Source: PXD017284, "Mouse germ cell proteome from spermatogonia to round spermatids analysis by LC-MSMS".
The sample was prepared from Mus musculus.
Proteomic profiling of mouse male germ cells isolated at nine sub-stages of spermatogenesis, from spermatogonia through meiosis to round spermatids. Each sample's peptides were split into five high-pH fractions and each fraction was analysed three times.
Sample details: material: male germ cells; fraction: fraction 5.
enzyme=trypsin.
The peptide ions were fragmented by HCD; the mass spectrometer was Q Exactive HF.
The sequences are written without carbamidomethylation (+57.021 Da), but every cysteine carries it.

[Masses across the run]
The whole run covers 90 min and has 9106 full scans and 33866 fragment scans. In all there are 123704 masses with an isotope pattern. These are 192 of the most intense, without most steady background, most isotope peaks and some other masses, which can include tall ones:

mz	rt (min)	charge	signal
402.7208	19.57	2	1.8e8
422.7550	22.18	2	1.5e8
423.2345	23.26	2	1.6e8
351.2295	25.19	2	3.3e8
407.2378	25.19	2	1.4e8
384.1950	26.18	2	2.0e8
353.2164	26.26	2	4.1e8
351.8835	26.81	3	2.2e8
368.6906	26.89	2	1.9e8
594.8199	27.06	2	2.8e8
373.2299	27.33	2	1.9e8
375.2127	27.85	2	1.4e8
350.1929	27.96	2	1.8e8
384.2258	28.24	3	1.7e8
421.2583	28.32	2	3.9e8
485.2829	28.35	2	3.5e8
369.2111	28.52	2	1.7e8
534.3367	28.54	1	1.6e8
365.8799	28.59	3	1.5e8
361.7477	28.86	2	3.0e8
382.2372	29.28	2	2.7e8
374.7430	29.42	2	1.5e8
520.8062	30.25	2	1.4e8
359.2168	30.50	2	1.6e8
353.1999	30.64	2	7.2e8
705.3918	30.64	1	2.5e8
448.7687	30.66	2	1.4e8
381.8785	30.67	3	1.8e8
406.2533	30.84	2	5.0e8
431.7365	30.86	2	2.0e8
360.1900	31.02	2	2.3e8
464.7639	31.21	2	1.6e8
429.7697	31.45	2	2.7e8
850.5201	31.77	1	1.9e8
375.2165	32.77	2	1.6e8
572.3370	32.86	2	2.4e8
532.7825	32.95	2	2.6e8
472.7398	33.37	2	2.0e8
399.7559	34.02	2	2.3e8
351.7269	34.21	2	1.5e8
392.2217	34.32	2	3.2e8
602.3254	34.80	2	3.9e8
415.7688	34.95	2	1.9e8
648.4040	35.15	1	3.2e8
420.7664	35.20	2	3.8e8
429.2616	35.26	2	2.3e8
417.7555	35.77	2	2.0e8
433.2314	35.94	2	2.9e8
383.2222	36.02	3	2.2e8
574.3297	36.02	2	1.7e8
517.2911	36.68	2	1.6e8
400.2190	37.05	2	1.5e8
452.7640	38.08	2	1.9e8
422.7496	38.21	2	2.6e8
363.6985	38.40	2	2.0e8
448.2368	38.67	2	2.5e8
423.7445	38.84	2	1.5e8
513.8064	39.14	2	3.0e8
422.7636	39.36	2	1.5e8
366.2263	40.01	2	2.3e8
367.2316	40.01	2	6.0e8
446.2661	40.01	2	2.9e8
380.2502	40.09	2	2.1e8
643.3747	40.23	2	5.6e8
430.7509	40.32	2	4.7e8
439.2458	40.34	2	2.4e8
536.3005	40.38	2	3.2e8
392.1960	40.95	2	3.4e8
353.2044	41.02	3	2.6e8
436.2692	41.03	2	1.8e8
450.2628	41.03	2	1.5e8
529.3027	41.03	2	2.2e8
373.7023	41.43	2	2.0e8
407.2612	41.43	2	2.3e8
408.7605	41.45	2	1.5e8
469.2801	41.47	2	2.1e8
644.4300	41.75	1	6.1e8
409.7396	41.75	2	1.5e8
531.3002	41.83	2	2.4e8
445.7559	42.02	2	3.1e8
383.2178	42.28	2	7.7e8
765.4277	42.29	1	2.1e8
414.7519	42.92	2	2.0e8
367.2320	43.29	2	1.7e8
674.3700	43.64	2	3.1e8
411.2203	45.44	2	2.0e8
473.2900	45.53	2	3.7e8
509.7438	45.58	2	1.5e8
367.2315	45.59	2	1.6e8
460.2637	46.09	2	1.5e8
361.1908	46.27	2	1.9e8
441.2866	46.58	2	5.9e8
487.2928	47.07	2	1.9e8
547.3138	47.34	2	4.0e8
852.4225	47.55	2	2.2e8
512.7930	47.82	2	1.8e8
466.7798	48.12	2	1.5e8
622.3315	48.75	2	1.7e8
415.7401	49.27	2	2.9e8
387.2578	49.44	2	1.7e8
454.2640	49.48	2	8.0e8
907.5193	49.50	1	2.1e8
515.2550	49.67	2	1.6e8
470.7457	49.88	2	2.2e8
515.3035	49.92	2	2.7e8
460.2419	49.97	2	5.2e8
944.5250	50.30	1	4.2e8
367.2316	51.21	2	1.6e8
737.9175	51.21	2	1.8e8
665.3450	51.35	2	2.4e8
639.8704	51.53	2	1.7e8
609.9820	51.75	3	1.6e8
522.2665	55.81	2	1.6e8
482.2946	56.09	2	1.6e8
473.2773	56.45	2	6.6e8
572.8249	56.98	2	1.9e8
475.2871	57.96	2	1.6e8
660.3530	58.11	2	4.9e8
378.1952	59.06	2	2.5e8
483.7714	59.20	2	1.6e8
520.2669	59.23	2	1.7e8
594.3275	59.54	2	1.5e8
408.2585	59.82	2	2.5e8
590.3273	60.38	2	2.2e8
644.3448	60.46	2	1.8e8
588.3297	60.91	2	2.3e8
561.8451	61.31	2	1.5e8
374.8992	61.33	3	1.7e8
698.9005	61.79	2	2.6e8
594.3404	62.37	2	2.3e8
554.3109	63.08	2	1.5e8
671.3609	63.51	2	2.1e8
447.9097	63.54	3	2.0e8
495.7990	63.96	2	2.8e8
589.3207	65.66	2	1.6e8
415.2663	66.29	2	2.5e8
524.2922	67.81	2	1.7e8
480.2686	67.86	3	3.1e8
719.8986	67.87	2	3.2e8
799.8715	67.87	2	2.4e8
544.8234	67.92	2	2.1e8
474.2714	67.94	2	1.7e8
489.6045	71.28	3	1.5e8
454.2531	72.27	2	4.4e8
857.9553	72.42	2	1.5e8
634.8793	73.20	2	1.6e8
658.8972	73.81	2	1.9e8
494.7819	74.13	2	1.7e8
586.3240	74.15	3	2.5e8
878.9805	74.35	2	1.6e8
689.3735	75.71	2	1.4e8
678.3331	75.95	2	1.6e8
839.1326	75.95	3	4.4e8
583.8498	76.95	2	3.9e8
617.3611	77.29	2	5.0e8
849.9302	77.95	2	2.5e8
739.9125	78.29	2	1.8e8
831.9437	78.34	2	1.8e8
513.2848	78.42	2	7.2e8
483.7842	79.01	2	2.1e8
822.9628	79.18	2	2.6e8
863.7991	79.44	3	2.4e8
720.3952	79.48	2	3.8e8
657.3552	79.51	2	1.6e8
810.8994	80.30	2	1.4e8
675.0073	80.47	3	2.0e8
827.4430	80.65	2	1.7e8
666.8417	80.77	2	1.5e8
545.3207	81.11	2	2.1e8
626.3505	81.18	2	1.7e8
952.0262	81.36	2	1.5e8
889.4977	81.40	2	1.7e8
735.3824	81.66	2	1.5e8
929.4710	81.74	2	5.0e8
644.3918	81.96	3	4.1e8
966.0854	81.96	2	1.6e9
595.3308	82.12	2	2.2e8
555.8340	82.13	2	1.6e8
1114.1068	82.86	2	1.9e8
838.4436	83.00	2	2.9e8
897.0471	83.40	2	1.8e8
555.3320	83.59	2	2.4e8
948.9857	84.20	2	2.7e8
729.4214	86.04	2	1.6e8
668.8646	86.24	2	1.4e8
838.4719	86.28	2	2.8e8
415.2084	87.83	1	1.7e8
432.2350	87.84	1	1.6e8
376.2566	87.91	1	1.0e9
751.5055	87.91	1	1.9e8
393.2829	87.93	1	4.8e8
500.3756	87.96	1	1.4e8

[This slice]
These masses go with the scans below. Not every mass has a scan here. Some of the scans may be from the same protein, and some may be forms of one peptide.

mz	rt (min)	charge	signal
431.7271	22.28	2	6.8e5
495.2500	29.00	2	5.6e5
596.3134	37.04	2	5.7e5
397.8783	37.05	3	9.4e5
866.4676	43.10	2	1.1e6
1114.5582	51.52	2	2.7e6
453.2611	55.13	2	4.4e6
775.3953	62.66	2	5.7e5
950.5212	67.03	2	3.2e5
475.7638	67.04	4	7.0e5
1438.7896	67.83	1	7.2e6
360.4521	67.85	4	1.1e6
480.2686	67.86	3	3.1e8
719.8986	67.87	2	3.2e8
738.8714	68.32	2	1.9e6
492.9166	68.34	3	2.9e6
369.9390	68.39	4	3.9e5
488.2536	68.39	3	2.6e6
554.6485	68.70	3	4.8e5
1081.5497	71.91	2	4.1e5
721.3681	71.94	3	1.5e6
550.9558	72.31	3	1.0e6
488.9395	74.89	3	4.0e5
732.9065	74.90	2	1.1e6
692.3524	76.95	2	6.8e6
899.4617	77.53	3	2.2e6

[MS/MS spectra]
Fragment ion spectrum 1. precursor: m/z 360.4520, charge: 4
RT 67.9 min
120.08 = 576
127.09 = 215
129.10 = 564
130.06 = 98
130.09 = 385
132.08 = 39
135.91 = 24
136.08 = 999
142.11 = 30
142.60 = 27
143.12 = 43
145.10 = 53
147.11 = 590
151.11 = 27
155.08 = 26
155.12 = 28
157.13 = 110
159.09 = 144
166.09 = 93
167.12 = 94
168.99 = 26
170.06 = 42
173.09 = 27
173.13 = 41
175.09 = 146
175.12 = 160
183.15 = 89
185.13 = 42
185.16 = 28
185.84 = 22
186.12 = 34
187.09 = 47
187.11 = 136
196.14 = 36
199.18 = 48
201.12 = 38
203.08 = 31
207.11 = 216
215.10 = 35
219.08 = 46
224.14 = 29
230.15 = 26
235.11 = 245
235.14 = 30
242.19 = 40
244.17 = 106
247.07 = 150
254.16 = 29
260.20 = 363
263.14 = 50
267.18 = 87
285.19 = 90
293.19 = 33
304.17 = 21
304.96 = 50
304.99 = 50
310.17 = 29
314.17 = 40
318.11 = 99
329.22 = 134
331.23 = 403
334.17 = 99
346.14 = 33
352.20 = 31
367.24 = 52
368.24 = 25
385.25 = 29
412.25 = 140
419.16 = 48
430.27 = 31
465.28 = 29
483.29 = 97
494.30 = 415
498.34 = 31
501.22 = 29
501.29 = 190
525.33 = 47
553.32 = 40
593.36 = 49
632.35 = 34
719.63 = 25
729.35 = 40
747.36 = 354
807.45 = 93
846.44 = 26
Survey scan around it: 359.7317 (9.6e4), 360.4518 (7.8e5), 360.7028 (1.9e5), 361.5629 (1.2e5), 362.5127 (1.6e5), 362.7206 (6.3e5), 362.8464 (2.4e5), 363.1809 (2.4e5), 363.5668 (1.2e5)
Fragment assignments: {"147.11": "y1 +K", "260.20": "y2 +L", "331.23": "y3 +A", "494.30": "y4 +Y", "593.36": "y5 +V", "807.45": "y7 +DV", "230.15": "b2 +KT", "329.22": "b3 +V", "430.27": "b4 +T", "501.29": "b5 +A", "632.35": "b6 +M", "747.36": "b7 +D", "846.44": "b8 +V", "129.10": "y1-H2O", "130.09": "y1-NH3", "242.19": "y2-H2O", "412.25": "b4-H2O", "483.29": "b5-H2O", "729.35": "b7-H2O", "145.10": "internal TA-CO", "155.08": "internal TA-H2O", "157.13": "internal AL-CO", "173.09": "internal TA", "173.13": "internal TV-CO", "175.09": "internal AM-CO", "185.13": "internal AL", "187.11": "internal DV-CO", "201.12": "internal TV", "203.08": "internal AM", "207.11": "internal YA-CO", "215.10": "internal DV", "219.08": "internal MD-CO", "235.11": "internal YA", "235.14": "internal VY-CO", "247.07": "internal MD", "263.14": "internal VY", "314.17": "internal DVV", "318.11": "internal AMD", "334.17": "internal VYA", "346.14": "internal MDV", "419.16": "internal TAMD", "136.08": "Imm-Y"}
Assignment: KTVTAMDVVYALK (near certain, 99%)
Source protein: Histone H4 (H4c1, P62806)

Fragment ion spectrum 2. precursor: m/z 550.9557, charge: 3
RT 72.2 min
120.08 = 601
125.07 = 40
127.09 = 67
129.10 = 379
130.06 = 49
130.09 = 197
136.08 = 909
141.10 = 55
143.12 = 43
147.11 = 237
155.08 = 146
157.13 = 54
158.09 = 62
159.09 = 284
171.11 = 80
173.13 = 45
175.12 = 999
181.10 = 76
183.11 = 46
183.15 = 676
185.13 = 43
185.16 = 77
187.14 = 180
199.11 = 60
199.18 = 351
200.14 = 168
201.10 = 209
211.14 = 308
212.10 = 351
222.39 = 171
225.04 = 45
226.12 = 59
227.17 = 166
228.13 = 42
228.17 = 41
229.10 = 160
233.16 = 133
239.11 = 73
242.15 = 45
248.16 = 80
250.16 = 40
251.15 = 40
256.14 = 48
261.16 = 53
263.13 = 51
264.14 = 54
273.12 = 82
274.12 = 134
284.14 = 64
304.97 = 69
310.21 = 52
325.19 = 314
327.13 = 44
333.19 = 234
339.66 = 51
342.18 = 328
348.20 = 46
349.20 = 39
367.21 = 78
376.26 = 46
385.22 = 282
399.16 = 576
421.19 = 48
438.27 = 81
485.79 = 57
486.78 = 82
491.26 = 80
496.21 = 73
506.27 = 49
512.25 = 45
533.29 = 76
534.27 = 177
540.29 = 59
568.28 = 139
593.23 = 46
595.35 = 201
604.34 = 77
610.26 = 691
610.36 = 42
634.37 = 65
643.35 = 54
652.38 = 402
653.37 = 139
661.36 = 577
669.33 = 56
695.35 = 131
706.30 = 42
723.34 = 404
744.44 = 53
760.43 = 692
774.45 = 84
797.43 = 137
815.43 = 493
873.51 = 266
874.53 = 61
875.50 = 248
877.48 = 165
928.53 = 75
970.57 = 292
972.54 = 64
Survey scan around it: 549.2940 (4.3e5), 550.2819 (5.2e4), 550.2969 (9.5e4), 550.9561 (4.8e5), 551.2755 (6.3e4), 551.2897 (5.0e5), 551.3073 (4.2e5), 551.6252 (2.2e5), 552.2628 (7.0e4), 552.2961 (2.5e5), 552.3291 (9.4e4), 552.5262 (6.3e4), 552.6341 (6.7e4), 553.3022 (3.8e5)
Fragment assignments: {"147.11": "y1 +K", "248.16": "y2 +T", "385.22": "y3 +H", "595.35": "y5 +PL", "652.38": "y6 +G", "815.43": "y7 +Y", "928.53": "y8 +L", "284.14": "b2 +PW", "399.16": "b3 +D", "496.21": "b4 +P", "610.26": "b5 +N", "723.34": "b6 +I", "129.10": "y1-H2O", "130.09": "y1-NH3", "367.21": "y3-H2O", "634.37": "y6-H2O", "797.43": "y7-H2O", "593.23": "b5-NH3", "256.14": "a2", "695.35": "a6", "325.19": "internal PNI", "327.13": "internal DPN", "348.20": "internal PLH", "438.27": "internal PNIL", "136.08": "Imm-Y", "159.09": "Imm-W"}
Assignment: PWDPNILYGPLHTK (near certain, 99%)
Source protein: Alpha-aminoadipic semialdehyde dehydrogenase (Aldh7a1, Q9DBF1)

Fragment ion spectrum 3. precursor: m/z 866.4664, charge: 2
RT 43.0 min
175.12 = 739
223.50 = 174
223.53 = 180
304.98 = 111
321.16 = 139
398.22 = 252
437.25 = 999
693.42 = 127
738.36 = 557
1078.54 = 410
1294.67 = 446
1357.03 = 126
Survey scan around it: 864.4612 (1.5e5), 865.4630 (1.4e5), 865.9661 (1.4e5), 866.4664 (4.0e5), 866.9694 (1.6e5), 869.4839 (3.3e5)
Fragment assignments: {"175.12": "y1 +R", "437.25": "y3 +VY", "1078.54": "y9", "398.22": "b3 +LFH", "1294.67": "b11", "321.16": "y2-NH3"}
Assignment: LFHVRPVTQTDVYR picked at isotope +1 (very likely, 90%)
Source protein: Rho-associated protein kinase 2 (Rock2, P70336)

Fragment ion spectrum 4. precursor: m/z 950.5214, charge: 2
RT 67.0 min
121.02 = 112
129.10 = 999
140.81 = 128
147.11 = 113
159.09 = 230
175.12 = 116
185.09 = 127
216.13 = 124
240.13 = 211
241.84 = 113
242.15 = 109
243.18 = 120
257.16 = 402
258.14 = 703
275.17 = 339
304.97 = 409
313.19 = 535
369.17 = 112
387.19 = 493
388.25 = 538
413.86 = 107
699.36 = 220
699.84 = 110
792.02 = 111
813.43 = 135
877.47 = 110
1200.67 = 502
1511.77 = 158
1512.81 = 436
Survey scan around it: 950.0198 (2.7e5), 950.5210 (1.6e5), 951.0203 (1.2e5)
Fragment assignments: {"147.11": "y1 +K", "275.17": "y2 +Q", "388.25": "y3 +I", "1200.67": "y10", "258.14": "b2 +KE", "387.19": "b3 +E", "699.36": "b6 +PSK", "1511.77": "b13", "129.10": "y1-H2O", "257.16": "y2-H2O", "877.47": "y15-NH3^2", "240.13": "b2-H2O", "369.17": "b3-H2O", "185.09": "internal PS", "216.13": "internal SK", "242.15": "internal IQ", "313.19": "internal PSK", "159.09": "Imm-W"}
Assignment: KEEPSKPATLMWLIQK picked at isotope +1 (very likely, 90%)
Source protein: Small subunit processome component 20 homolog (Utp20, Q5XG71)

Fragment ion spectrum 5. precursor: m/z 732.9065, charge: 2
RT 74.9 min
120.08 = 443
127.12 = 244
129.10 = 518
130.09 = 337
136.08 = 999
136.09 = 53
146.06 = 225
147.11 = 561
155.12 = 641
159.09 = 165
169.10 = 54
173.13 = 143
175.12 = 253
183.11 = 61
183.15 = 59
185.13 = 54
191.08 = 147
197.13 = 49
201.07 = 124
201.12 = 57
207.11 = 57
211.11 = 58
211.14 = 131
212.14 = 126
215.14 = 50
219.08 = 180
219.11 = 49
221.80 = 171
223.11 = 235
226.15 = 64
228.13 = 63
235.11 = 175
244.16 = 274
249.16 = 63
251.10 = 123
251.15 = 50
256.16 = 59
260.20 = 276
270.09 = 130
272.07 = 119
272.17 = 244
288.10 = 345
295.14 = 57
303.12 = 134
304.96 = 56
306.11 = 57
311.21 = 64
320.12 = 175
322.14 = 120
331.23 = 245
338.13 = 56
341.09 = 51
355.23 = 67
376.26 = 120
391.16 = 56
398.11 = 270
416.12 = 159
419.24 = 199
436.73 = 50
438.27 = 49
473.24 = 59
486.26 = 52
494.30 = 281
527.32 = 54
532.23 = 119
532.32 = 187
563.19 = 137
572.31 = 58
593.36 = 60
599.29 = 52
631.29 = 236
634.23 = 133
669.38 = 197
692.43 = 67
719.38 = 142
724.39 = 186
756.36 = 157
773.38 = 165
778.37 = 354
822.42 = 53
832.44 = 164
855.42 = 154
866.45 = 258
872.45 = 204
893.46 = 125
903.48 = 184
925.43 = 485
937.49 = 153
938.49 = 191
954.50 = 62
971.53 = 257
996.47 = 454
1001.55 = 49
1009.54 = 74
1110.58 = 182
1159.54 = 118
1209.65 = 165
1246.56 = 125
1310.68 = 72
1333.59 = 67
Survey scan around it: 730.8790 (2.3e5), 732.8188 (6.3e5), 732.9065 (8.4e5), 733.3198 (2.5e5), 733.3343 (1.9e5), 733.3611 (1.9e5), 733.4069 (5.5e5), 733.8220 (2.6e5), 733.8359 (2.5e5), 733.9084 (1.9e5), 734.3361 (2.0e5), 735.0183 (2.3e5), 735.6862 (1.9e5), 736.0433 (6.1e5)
Relative to scan 1, the neutral mass is about 26.02 Da heavier. Shared peaks include scan 1's y1, y2, y3, y4 and y5. Moved by the same mass: scan 1's b2 to 256.16, b3 to 355.23, b5 to 527.32, b7 to 773.38, b8 to 872.45.
Fragment assignments: {"147.11": "y1 +K", "260.20": "y2 +L", "331.23": "y3 +A", "494.30": "y4 +Y", "593.36": "y5 +V", "692.43": "y6 +V", "938.49": "y8 +MD", "1009.54": "y9 +A", "1110.58": "y10 +T", "1209.65": "y11 +V", "1310.68": "y12 +T", "155.12": "b1 +[+26.0157]-K", "256.16": "b2 +T", "355.23": "b3 +V", "527.32": "b5 +TA", "773.38": "b7 +MD", "872.45": "b8 +V", "436.73": "b8^2", "971.53": "b9 +V", "486.26": "b9^2", "129.10": "y1-H2O", "130.09": "y1-NH3", "438.27": "b4-H2O", "756.36": "b7-NH3", "855.42": "b8-NH3", "954.50": "b9-NH3", "127.12": "a1", "724.39": "precursor-NH3^2", "136.08": "Imm-Y"}
Assignment: [+26.0157]-KTVTAMDVVYALK (very likely, 90%)
Source protein: Histone H4 (H4c1, P62806)

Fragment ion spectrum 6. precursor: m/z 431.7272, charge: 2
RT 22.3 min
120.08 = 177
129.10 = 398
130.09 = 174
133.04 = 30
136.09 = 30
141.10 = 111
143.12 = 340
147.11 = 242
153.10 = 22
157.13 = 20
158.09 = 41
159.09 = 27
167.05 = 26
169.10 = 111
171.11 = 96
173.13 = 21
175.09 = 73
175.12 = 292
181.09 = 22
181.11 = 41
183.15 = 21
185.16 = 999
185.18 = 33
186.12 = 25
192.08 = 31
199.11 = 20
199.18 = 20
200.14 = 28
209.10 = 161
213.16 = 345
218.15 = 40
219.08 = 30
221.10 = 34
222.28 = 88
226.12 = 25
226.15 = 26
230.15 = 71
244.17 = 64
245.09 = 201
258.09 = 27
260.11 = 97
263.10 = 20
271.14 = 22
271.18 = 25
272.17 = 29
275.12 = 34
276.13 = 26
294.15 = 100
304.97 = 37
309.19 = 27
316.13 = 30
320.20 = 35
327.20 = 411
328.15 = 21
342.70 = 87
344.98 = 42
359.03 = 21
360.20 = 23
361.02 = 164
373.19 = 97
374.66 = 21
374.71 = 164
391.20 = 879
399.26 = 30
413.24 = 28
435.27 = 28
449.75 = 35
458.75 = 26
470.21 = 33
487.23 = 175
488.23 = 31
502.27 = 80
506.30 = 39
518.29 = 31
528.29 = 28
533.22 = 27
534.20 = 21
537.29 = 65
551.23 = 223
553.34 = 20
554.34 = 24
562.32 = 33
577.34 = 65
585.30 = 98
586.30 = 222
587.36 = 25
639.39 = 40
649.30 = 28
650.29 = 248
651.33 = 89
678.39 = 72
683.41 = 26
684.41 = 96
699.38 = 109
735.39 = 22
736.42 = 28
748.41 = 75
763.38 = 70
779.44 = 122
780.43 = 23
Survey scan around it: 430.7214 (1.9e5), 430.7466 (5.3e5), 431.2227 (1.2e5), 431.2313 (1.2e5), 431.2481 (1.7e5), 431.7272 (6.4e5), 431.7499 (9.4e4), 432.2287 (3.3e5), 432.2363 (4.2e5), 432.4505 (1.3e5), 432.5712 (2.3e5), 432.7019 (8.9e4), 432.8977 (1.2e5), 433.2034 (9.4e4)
Fragment assignments: {"147.11": "y1 +K", "294.15": "y2 +M[+15.9949]", "391.20": "y3 +P", "551.23": "y4 +C", "650.29": "y5 +V", "763.38": "y6 +L", "213.16": "b2 +VL", "129.10": "y1-H2O", "130.09": "y1-NH3", "230.15": "y2-CH4SO", "276.13": "y2-H2O", "327.20": "y3-CH4SO", "373.19": "y3-H2O", "487.23": "y4-CH4SO", "533.22": "y4-H2O", "534.20": "y4-NH3", "586.30": "y5-CH4SO", "699.38": "y6-CH4SO", "185.16": "a2", "133.04": "Imm-C(cam)"}
Assignment: VLVCPM[+15.9949]K (near certain, 99%)
Source protein: Retinoblastoma-binding protein 5 (Rbbp5, Q8BX09)

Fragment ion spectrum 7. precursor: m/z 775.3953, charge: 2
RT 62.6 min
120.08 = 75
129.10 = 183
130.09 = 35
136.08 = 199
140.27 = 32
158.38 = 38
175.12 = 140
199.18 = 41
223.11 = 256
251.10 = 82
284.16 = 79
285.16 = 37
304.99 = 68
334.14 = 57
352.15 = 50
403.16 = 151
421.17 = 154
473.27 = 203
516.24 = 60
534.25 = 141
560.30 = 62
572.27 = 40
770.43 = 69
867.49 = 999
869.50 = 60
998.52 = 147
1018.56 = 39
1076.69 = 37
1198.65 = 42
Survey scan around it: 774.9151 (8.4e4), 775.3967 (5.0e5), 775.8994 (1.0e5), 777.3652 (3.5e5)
Fragment assignments: {"473.27": "y4", "560.30": "y5 +S", "770.43": "y7 +PL", "867.49": "y8 +P", "998.52": "y9 +M", "1198.65": "y11 +SL", "251.10": "b2 +SY", "352.15": "b3 +T", "129.10": "y1-H2O", "130.09": "y1-NH3", "334.14": "b3-H2O", "421.17": "b4-H2O", "534.25": "b5-H2O", "223.11": "a2", "136.08": "Imm-Y"}
Assignment: SYTSLMPPLSPQTK (near certain, 99%)
Source protein: Ras association (RalGDS/AF-6) and pleckstrin homology domains 1 (Raph1, F2Z3U3)

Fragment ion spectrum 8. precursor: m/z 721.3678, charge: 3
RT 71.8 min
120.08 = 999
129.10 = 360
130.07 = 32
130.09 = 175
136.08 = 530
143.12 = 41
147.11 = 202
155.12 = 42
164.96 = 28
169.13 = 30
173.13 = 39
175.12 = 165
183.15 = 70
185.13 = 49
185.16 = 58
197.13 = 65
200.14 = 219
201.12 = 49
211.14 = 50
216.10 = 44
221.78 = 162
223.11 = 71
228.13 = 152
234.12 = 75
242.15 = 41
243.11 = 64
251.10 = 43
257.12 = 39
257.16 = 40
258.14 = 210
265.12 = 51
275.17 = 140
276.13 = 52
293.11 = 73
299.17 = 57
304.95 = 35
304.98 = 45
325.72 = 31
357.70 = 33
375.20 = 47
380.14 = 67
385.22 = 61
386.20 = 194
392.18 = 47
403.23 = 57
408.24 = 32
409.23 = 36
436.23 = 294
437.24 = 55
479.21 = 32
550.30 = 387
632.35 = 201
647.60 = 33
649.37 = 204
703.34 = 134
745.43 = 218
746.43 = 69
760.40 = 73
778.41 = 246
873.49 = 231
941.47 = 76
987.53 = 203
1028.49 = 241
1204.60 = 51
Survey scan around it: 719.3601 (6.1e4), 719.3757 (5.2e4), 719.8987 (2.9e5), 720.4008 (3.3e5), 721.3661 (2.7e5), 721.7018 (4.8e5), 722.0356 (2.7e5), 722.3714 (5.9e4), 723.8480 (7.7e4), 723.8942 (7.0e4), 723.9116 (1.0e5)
Fragment assignments: {"147.11": "y1 +K", "275.17": "y2 +Q", "403.23": "y3 +Q", "550.30": "y4 +F", "649.37": "y5 +V", "778.41": "y6 +E", "941.47": "y7 +Y", "1028.49": "y8 +S", "228.13": "b2 +NL", "299.17": "b3 +A", "436.23": "b4 +H", "632.35": "b6 +PV", "745.43": "b7 +I", "873.49": "b8 +Q", "987.53": "b9 +N", "129.10": "y1-H2O", "130.09": "y1-NH3", "258.14": "y2-NH3", "385.22": "y3-H2O", "386.20": "y3-NH3", "760.40": "y6-H2O", "1204.60": "b11-NH3", "200.14": "a2", "408.24": "a4", "169.13": "internal PV-CO", "185.13": "internal LA", "197.13": "internal PV", "223.11": "internal SY-CO", "242.15": "internal IQ", "243.11": "internal QN", "251.10": "internal SY", "257.12": "internal QQ", "265.12": "internal YE-CO", "276.13": "internal FQ", "293.11": "internal YE", "375.20": "internal VFQ", "380.14": "internal SYE", "392.18": "internal YEV", "479.21": "internal SYEV", "120.08": "Imm-F", "136.08": "Imm-Y"}
Assignment: NLAHPVIQNFSYEVFQQK (near certain, 99%)
Source protein: Telomeric repeat-binding factor 2 (Terf2, O35144)

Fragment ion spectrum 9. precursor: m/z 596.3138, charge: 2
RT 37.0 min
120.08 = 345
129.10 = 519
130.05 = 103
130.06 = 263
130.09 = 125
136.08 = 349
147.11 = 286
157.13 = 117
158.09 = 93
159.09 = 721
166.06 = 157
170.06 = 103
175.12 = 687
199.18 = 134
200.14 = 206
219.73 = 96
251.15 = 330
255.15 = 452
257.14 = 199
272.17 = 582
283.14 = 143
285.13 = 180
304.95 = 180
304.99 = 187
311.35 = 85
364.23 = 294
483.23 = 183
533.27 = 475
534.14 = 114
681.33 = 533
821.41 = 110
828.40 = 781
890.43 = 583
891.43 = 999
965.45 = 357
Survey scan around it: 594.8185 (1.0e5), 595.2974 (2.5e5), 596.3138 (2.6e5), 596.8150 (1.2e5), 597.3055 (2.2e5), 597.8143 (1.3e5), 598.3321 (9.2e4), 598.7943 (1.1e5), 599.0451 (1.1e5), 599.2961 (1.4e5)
Fragment assignments: {"175.12": "y1 +R", "681.33": "y5", "828.40": "y6 +F", "965.45": "y7 +H", "483.23": "y7^2", "364.23": "b3 +LLH", "158.09": "y1-NH3", "199.18": "a2", "120.08": "Imm-F", "136.08": "Imm-Y"}
Assignment: LLHFYQQSR (near certain, 98%)
Source protein: RAS guanyl-releasing protein 2 (Rasgrp2, Q9QUG9)

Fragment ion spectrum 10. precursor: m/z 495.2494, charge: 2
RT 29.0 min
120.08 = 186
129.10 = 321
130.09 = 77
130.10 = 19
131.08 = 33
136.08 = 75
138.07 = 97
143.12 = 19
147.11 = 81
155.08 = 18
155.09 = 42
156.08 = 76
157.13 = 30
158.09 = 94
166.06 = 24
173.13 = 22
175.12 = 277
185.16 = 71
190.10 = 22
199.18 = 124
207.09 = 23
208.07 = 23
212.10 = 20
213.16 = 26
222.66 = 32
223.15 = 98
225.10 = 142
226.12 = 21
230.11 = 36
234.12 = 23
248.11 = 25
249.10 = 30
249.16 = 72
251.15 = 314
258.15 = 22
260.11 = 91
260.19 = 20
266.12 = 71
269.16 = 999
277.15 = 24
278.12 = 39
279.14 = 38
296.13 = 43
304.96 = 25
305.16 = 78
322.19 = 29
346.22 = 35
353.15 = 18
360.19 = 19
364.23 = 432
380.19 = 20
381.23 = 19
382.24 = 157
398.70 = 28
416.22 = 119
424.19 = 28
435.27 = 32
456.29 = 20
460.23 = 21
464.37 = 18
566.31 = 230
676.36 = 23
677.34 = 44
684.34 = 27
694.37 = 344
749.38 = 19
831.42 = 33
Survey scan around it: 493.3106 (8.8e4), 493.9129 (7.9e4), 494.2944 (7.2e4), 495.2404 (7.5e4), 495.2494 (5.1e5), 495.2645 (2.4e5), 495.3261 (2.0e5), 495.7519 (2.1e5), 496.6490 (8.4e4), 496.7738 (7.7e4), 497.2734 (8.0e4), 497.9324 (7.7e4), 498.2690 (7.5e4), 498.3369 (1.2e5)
Fragment assignments: {"175.12": "y1 +R", "322.19": "y2 +F", "435.27": "y3 +L", "566.31": "y4 +M", "694.37": "y5 +Q", "831.42": "y6 +H", "416.22": "y6^2", "296.13": "b3 +ASH", "424.19": "b4 +Q", "278.12": "b5^2 +M", "158.09": "y1-NH3", "305.16": "y2-NH3", "677.34": "y5-NH3", "131.08": "a2", "353.15": "internal SHQ", "120.08": "Imm-F"}
Assignment: ASHQMLFR (near certain, 99%)
Source protein: Centromere protein O (Cenpo, Q8K015)

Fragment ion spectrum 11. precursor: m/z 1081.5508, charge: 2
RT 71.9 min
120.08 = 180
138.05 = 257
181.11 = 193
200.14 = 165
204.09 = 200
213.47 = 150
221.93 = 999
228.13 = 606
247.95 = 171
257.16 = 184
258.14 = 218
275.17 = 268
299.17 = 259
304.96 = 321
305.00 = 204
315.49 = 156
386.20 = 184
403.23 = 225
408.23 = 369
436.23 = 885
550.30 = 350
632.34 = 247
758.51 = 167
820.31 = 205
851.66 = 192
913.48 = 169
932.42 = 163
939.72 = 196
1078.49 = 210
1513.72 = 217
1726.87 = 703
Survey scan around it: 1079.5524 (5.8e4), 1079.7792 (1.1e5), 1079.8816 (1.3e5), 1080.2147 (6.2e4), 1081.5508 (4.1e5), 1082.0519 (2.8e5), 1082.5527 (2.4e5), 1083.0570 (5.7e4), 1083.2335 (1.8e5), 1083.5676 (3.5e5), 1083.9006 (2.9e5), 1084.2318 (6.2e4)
Same neutral mass as scan 8, in a different charge state and at about the same time. Recurring here: scan 8's b2, b3, b4, b6, y2, y3 and y4.
Fragment assignments: {"275.17": "y2 +QK", "403.23": "y3 +Q", "550.30": "y4 +F", "1726.87": "y14", "228.13": "b2 +NL", "299.17": "b3 +A", "436.23": "b4 +H", "632.34": "b6 +PV", "1513.72": "b13", "257.16": "y2-H2O", "258.14": "y2-NH3", "386.20": "y3-NH3", "200.14": "a2", "408.23": "a4", "120.08": "Imm-F"}
Assignment: NLAHPVIQNFSYEVFQQK (very likely, 90%)
Source protein: Telomeric repeat-binding factor 2 (Terf2, O35144)

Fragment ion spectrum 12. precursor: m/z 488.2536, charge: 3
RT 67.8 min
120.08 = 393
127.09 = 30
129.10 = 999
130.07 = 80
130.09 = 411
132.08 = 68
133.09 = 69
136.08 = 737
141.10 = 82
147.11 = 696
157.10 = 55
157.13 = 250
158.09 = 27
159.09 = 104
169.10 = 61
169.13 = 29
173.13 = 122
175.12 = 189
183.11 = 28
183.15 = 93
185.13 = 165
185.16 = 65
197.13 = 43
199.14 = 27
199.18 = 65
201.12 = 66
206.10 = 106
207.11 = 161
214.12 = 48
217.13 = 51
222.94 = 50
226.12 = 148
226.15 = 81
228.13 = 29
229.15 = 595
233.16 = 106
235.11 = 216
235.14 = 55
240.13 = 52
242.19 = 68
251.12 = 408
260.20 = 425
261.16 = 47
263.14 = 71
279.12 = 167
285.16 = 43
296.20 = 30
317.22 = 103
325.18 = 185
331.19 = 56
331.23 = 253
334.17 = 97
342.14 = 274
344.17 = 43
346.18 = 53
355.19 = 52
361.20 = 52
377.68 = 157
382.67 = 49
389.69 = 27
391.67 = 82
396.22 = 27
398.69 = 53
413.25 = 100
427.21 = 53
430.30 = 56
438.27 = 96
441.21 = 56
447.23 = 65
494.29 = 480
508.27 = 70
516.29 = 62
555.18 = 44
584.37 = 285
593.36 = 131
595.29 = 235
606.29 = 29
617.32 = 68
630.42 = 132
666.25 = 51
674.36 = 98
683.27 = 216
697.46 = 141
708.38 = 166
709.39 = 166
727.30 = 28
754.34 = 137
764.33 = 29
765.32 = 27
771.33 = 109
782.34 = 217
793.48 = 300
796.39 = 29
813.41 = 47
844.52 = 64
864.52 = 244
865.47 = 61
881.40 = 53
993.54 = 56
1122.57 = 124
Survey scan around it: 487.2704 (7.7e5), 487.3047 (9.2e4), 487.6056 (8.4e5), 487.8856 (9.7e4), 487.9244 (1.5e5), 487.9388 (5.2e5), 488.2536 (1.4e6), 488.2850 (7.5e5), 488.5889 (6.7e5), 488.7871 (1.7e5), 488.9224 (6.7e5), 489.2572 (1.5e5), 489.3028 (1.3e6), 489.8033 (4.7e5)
Against scan 1, the neutral mass is about 23.96 Da heavier. Shared peaks include scan 1's y1, y2, y3, y4 and y5. Shifted by that mass: scan 1's b7 to 771.33.
Fragment assignments: {"147.11": "y1 +K", "260.20": "y2 +L", "331.23": "y3 +A", "494.29": "y4 +Y", "593.36": "y5 +V", "771.33": "b7", "129.10": "y1-H2O", "130.09": "y1-NH3", "242.19": "y2-H2O", "813.41": "y7-H2O", "334.17": "internal VYA", "136.08": "Imm-Y"}
Assignment: KTVTAMDVVYALK plus an aluminium ion in place of three protons (+23.958 Da), site not determined (very likely, 90%)
Source protein: Histone H4 (H4c1, P62806)

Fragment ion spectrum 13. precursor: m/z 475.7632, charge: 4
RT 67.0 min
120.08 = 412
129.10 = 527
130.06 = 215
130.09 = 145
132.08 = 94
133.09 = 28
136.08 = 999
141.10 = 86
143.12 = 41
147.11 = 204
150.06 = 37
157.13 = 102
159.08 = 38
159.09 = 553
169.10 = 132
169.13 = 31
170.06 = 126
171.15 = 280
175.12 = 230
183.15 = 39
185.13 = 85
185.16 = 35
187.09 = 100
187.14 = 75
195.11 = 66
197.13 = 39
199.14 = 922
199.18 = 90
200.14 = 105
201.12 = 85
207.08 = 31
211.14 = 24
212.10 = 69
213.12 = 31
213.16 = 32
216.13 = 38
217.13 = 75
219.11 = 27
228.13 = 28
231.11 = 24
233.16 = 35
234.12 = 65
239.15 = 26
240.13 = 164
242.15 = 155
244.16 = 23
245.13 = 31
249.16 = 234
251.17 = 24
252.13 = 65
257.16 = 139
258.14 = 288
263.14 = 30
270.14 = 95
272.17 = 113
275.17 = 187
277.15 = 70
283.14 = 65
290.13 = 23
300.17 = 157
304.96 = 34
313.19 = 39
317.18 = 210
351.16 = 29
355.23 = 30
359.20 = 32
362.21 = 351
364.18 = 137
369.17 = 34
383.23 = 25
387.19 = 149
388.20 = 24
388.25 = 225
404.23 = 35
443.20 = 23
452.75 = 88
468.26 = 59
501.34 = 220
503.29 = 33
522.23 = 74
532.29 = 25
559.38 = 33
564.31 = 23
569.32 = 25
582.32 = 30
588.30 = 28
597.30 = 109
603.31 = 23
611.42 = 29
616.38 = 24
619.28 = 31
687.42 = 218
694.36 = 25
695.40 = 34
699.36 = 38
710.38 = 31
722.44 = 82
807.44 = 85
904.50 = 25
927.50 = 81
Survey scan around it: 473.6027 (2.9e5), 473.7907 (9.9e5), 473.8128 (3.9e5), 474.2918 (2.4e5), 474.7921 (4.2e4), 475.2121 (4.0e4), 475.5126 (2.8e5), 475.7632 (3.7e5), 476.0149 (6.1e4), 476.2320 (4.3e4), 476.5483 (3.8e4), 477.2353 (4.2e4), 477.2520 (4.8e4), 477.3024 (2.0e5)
Fragment assignments: {"147.11": "y1 +K", "275.17": "y2 +Q", "388.25": "y3 +I", "501.34": "y4 +L", "251.17": "y4^2", "687.42": "y5 +W", "258.14": "b2 +KE", "387.19": "b3 +E", "699.36": "b6 +PSK", "129.10": "y1-H2O", "130.09": "y1-NH3", "257.16": "y2-H2O", "240.13": "b2-H2O", "369.17": "b3-H2O", "532.29": "b10-H2O^2", "252.13": "internal PAT-H2O", "270.14": "internal PAT", "313.19": "internal PSK", "383.23": "internal PATL", "582.32": "internal PSKPAT", "159.09": "Imm-W"}
Assignment: KEEPSKPATLMWLIQK picked at isotope +1 (near certain, 99%)
Source protein: Small subunit processome component 20 homolog (Utp20, Q5XG71)

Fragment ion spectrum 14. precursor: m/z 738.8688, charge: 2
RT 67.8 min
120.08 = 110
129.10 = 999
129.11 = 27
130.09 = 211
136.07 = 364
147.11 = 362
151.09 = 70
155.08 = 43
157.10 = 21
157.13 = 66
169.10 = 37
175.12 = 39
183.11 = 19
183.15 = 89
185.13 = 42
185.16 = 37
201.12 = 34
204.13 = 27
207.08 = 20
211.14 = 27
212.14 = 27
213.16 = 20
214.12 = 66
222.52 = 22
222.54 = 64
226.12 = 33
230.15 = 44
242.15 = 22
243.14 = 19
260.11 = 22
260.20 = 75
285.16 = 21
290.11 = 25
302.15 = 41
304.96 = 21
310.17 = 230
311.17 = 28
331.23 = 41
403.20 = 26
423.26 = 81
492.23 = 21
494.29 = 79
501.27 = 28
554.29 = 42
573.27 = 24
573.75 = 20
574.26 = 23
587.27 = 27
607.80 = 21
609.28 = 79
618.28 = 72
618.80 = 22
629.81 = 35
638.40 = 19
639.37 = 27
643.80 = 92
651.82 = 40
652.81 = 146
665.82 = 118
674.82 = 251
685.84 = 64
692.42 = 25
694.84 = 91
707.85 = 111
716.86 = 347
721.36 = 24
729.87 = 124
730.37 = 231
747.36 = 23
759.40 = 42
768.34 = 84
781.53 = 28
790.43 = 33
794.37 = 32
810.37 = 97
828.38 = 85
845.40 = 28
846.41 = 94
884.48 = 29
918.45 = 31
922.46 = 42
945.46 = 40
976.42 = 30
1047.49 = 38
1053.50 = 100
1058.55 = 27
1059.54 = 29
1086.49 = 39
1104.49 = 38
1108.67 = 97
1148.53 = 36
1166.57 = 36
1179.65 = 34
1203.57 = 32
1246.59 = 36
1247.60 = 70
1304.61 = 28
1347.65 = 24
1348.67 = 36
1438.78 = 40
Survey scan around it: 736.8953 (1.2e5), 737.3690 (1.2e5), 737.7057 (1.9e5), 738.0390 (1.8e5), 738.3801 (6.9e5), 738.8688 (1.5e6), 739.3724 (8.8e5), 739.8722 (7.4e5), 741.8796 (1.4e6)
Against scan 1, this peptide measures about 37.94 Da heavier. The peaks in common include that scan's b2, y1, y2, y3 and y4. Shifted by that mass: scan 1's y7 to 845.40.
Fragment assignments: {"147.11": "y1 +K", "260.20": "y2 +L", "331.23": "y3 +A", "494.29": "y4 +Y", "692.42": "y6 +VV", "845.40": "y7 +D[+37.9469]", "1047.49": "y9 +AM", "1148.53": "y10 +T", "1247.60": "y11 +V", "674.82": "y12^2 +T", "230.15": "b2 +KT", "492.23": "b9^2", "573.75": "b10^2 +Y", "609.28": "b11^2 +A", "665.82": "b12^2 +L", "129.10": "y1-H2O", "130.09": "y1-NH3", "828.38": "y7-NH3", "212.14": "b2-H2O", "729.87": "precursor-H2O^2", "730.37": "precursor-NH3^2", "403.20": "internal VTAM", "136.07": "Imm-Y", "574.26": "b10^2 iso1"}
Assignment: KTVTAMDVVYALK, carrying a calcium ion in place of two protons (+37.947 Da) at an undetermined site (very likely, 90%)
Source protein: Histone H4 (H4c1, P62806)

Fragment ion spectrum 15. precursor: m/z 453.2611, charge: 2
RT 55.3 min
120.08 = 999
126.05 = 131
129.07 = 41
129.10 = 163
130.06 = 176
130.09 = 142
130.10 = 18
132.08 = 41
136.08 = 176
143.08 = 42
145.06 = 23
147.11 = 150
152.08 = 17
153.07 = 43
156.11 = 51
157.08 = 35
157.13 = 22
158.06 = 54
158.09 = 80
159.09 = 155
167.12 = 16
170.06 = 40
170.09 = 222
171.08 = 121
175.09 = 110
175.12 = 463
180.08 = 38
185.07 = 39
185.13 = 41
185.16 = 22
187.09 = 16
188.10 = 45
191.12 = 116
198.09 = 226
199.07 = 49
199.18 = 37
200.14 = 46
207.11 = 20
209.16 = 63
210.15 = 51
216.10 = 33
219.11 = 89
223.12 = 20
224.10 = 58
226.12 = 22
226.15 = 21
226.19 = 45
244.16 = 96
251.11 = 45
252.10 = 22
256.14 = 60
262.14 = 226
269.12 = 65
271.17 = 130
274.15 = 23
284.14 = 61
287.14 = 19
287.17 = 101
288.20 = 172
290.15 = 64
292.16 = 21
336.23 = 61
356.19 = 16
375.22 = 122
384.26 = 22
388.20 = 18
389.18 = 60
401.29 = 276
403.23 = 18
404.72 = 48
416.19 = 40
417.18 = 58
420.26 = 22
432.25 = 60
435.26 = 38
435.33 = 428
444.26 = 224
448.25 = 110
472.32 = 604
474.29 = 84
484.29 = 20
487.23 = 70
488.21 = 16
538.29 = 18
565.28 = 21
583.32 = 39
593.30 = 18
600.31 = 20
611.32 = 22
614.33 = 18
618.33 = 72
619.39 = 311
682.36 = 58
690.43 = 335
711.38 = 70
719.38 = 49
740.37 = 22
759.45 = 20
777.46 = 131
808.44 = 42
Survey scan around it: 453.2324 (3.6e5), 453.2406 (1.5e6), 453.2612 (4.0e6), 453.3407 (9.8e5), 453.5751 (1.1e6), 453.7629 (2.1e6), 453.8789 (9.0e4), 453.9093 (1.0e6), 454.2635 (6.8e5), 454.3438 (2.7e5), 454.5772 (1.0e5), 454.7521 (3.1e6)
Fragment assignments: {"175.12": "y1 +R", "288.20": "y2 +L", "401.29": "y3 +I", "472.32": "y4 +A", "619.39": "y5 +F", "690.43": "y6 +A", "777.46": "y7 +S", "216.10": "b2 +QS", "287.14": "b3 +A", "618.33": "b6 +FAI", "158.09": "y1-NH3", "271.17": "y2-NH3", "384.26": "y3-NH3", "759.45": "y7-H2O", "198.09": "b2-H2O", "199.07": "b2-NH3", "269.12": "b3-H2O", "416.19": "b4-H2O", "417.18": "b4-NH3", "487.23": "b5-H2O", "488.21": "b5-NH3", "600.31": "b6-H2O", "188.10": "a2", "444.26": "precursor-H2O^2", "157.13": "internal AI-CO", "185.13": "internal AI", "191.12": "internal AF-CO", "219.11": "internal AF", "403.23": "internal AFAI", "120.08": "Imm-F"}
Assignment: QSAFAILR (near certain, 99%)
Source protein: Small subunit processome component 20 homolog (Utp20, Q5XG71)

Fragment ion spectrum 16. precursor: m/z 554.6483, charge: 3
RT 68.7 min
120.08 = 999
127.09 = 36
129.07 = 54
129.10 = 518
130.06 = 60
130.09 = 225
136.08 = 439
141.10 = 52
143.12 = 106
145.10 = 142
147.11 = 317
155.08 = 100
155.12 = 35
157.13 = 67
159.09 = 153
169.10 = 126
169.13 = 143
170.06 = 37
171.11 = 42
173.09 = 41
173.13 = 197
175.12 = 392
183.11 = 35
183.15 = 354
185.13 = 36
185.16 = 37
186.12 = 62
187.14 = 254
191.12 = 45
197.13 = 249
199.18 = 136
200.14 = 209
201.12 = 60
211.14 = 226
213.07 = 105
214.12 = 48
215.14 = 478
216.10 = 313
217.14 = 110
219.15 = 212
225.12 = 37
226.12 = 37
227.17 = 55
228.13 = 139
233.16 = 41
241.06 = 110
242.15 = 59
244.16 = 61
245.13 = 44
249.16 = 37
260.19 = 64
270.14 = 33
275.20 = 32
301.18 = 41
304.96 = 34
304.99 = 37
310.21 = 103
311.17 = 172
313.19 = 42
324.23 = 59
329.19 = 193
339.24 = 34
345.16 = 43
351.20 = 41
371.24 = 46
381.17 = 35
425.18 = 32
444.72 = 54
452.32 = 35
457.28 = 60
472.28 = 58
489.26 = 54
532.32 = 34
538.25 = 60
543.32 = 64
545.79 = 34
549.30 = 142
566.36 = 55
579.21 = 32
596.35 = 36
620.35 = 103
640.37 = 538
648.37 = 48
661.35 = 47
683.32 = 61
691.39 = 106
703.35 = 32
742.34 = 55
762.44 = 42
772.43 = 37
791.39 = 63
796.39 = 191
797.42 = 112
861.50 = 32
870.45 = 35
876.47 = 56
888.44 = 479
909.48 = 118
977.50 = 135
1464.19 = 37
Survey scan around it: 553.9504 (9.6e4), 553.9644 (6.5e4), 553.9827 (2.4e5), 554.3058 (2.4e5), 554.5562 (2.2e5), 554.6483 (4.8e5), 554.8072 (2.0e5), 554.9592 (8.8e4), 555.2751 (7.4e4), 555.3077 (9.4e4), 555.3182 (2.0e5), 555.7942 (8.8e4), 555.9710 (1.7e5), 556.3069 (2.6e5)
Fragment assignments: {"175.12": "y1 +R", "371.24": "y3 +PV", "186.12": "y3^2", "472.28": "y4 +T", "543.32": "y5 +A", "640.37": "y6 +P", "211.14": "b2 +LP", "683.32": "b6", "796.39": "b7 +L", "909.48": "b8 +L", "228.13": "y4-NH3^2", "183.15": "a2"}
Assignment: LPPQSCLLLPATPVR (near certain, 99%)
Source protein: Small subunit processome component 20 homolog (Utp20, Q5XG71)

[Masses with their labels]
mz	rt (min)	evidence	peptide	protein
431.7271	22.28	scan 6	VLVCPM[+15.9949]K	Rbbp5
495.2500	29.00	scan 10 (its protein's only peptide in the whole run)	ASHQMLFR	Cenpo (rests on one peptide)
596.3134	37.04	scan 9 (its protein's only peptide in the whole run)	LLHFYQQSR	Rasgrp2 (rests on one peptide)
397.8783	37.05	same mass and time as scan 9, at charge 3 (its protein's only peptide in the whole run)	LLHFYQQSR	Rasgrp2 (rests on one peptide)
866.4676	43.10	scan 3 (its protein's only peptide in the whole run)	LFHVRPVTQTDVYR picked at isotope +1	Rock2 (rests on one peptide)
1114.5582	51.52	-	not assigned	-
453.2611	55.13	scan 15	QSAFAILR	Utp20
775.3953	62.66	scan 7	SYTSLMPPLSPQTK	Raph1
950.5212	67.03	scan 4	KEEPSKPATLMWLIQK picked at isotope +1	Utp20
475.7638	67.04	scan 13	KEEPSKPATLMWLIQK picked at isotope +1	Utp20
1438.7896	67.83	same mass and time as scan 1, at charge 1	KTVTAMDVVYALK	H4c1
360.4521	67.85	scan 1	KTVTAMDVVYALK	H4c1
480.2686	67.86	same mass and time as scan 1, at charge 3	KTVTAMDVVYALK	H4c1
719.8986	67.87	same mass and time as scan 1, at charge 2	KTVTAMDVVYALK	H4c1
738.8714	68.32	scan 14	KTVTAMDVVYALK and a calcium ion in place of two protons (+37.947 Da), position not fixed by the fragments	H4c1
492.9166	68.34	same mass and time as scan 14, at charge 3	KTVTAMDVVYALK plus a calcium ion in place of two protons (+37.947 Da), site not determined	H4c1
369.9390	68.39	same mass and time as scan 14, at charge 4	KTVTAMDVVYALK plus a calcium ion in place of two protons (+37.947 Da), site not determined	H4c1
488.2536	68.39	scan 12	KTVTAMDVVYALK plus an aluminium ion in place of three protons (+23.958 Da), site not determined	H4c1
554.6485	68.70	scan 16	LPPQSCLLLPATPVR	Utp20
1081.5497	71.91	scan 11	NLAHPVIQNFSYEVFQQK	Terf2
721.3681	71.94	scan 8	NLAHPVIQNFSYEVFQQK	Terf2
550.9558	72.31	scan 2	PWDPNILYGPLHTK	Aldh7a1
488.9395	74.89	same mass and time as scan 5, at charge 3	[+26.0157]-KTVTAMDVVYALK	H4c1
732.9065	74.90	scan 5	[+26.0157]-KTVTAMDVVYALK	H4c1
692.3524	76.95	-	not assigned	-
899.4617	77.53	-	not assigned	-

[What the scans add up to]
- Scans 4, 13, 15 and 16: 3 peptides of Small subunit processome component 20 homolog (Utp20, Q5XG71). These scans cover residues 673-680, 2053-2067 and 2613-2628 of its 2788 residues.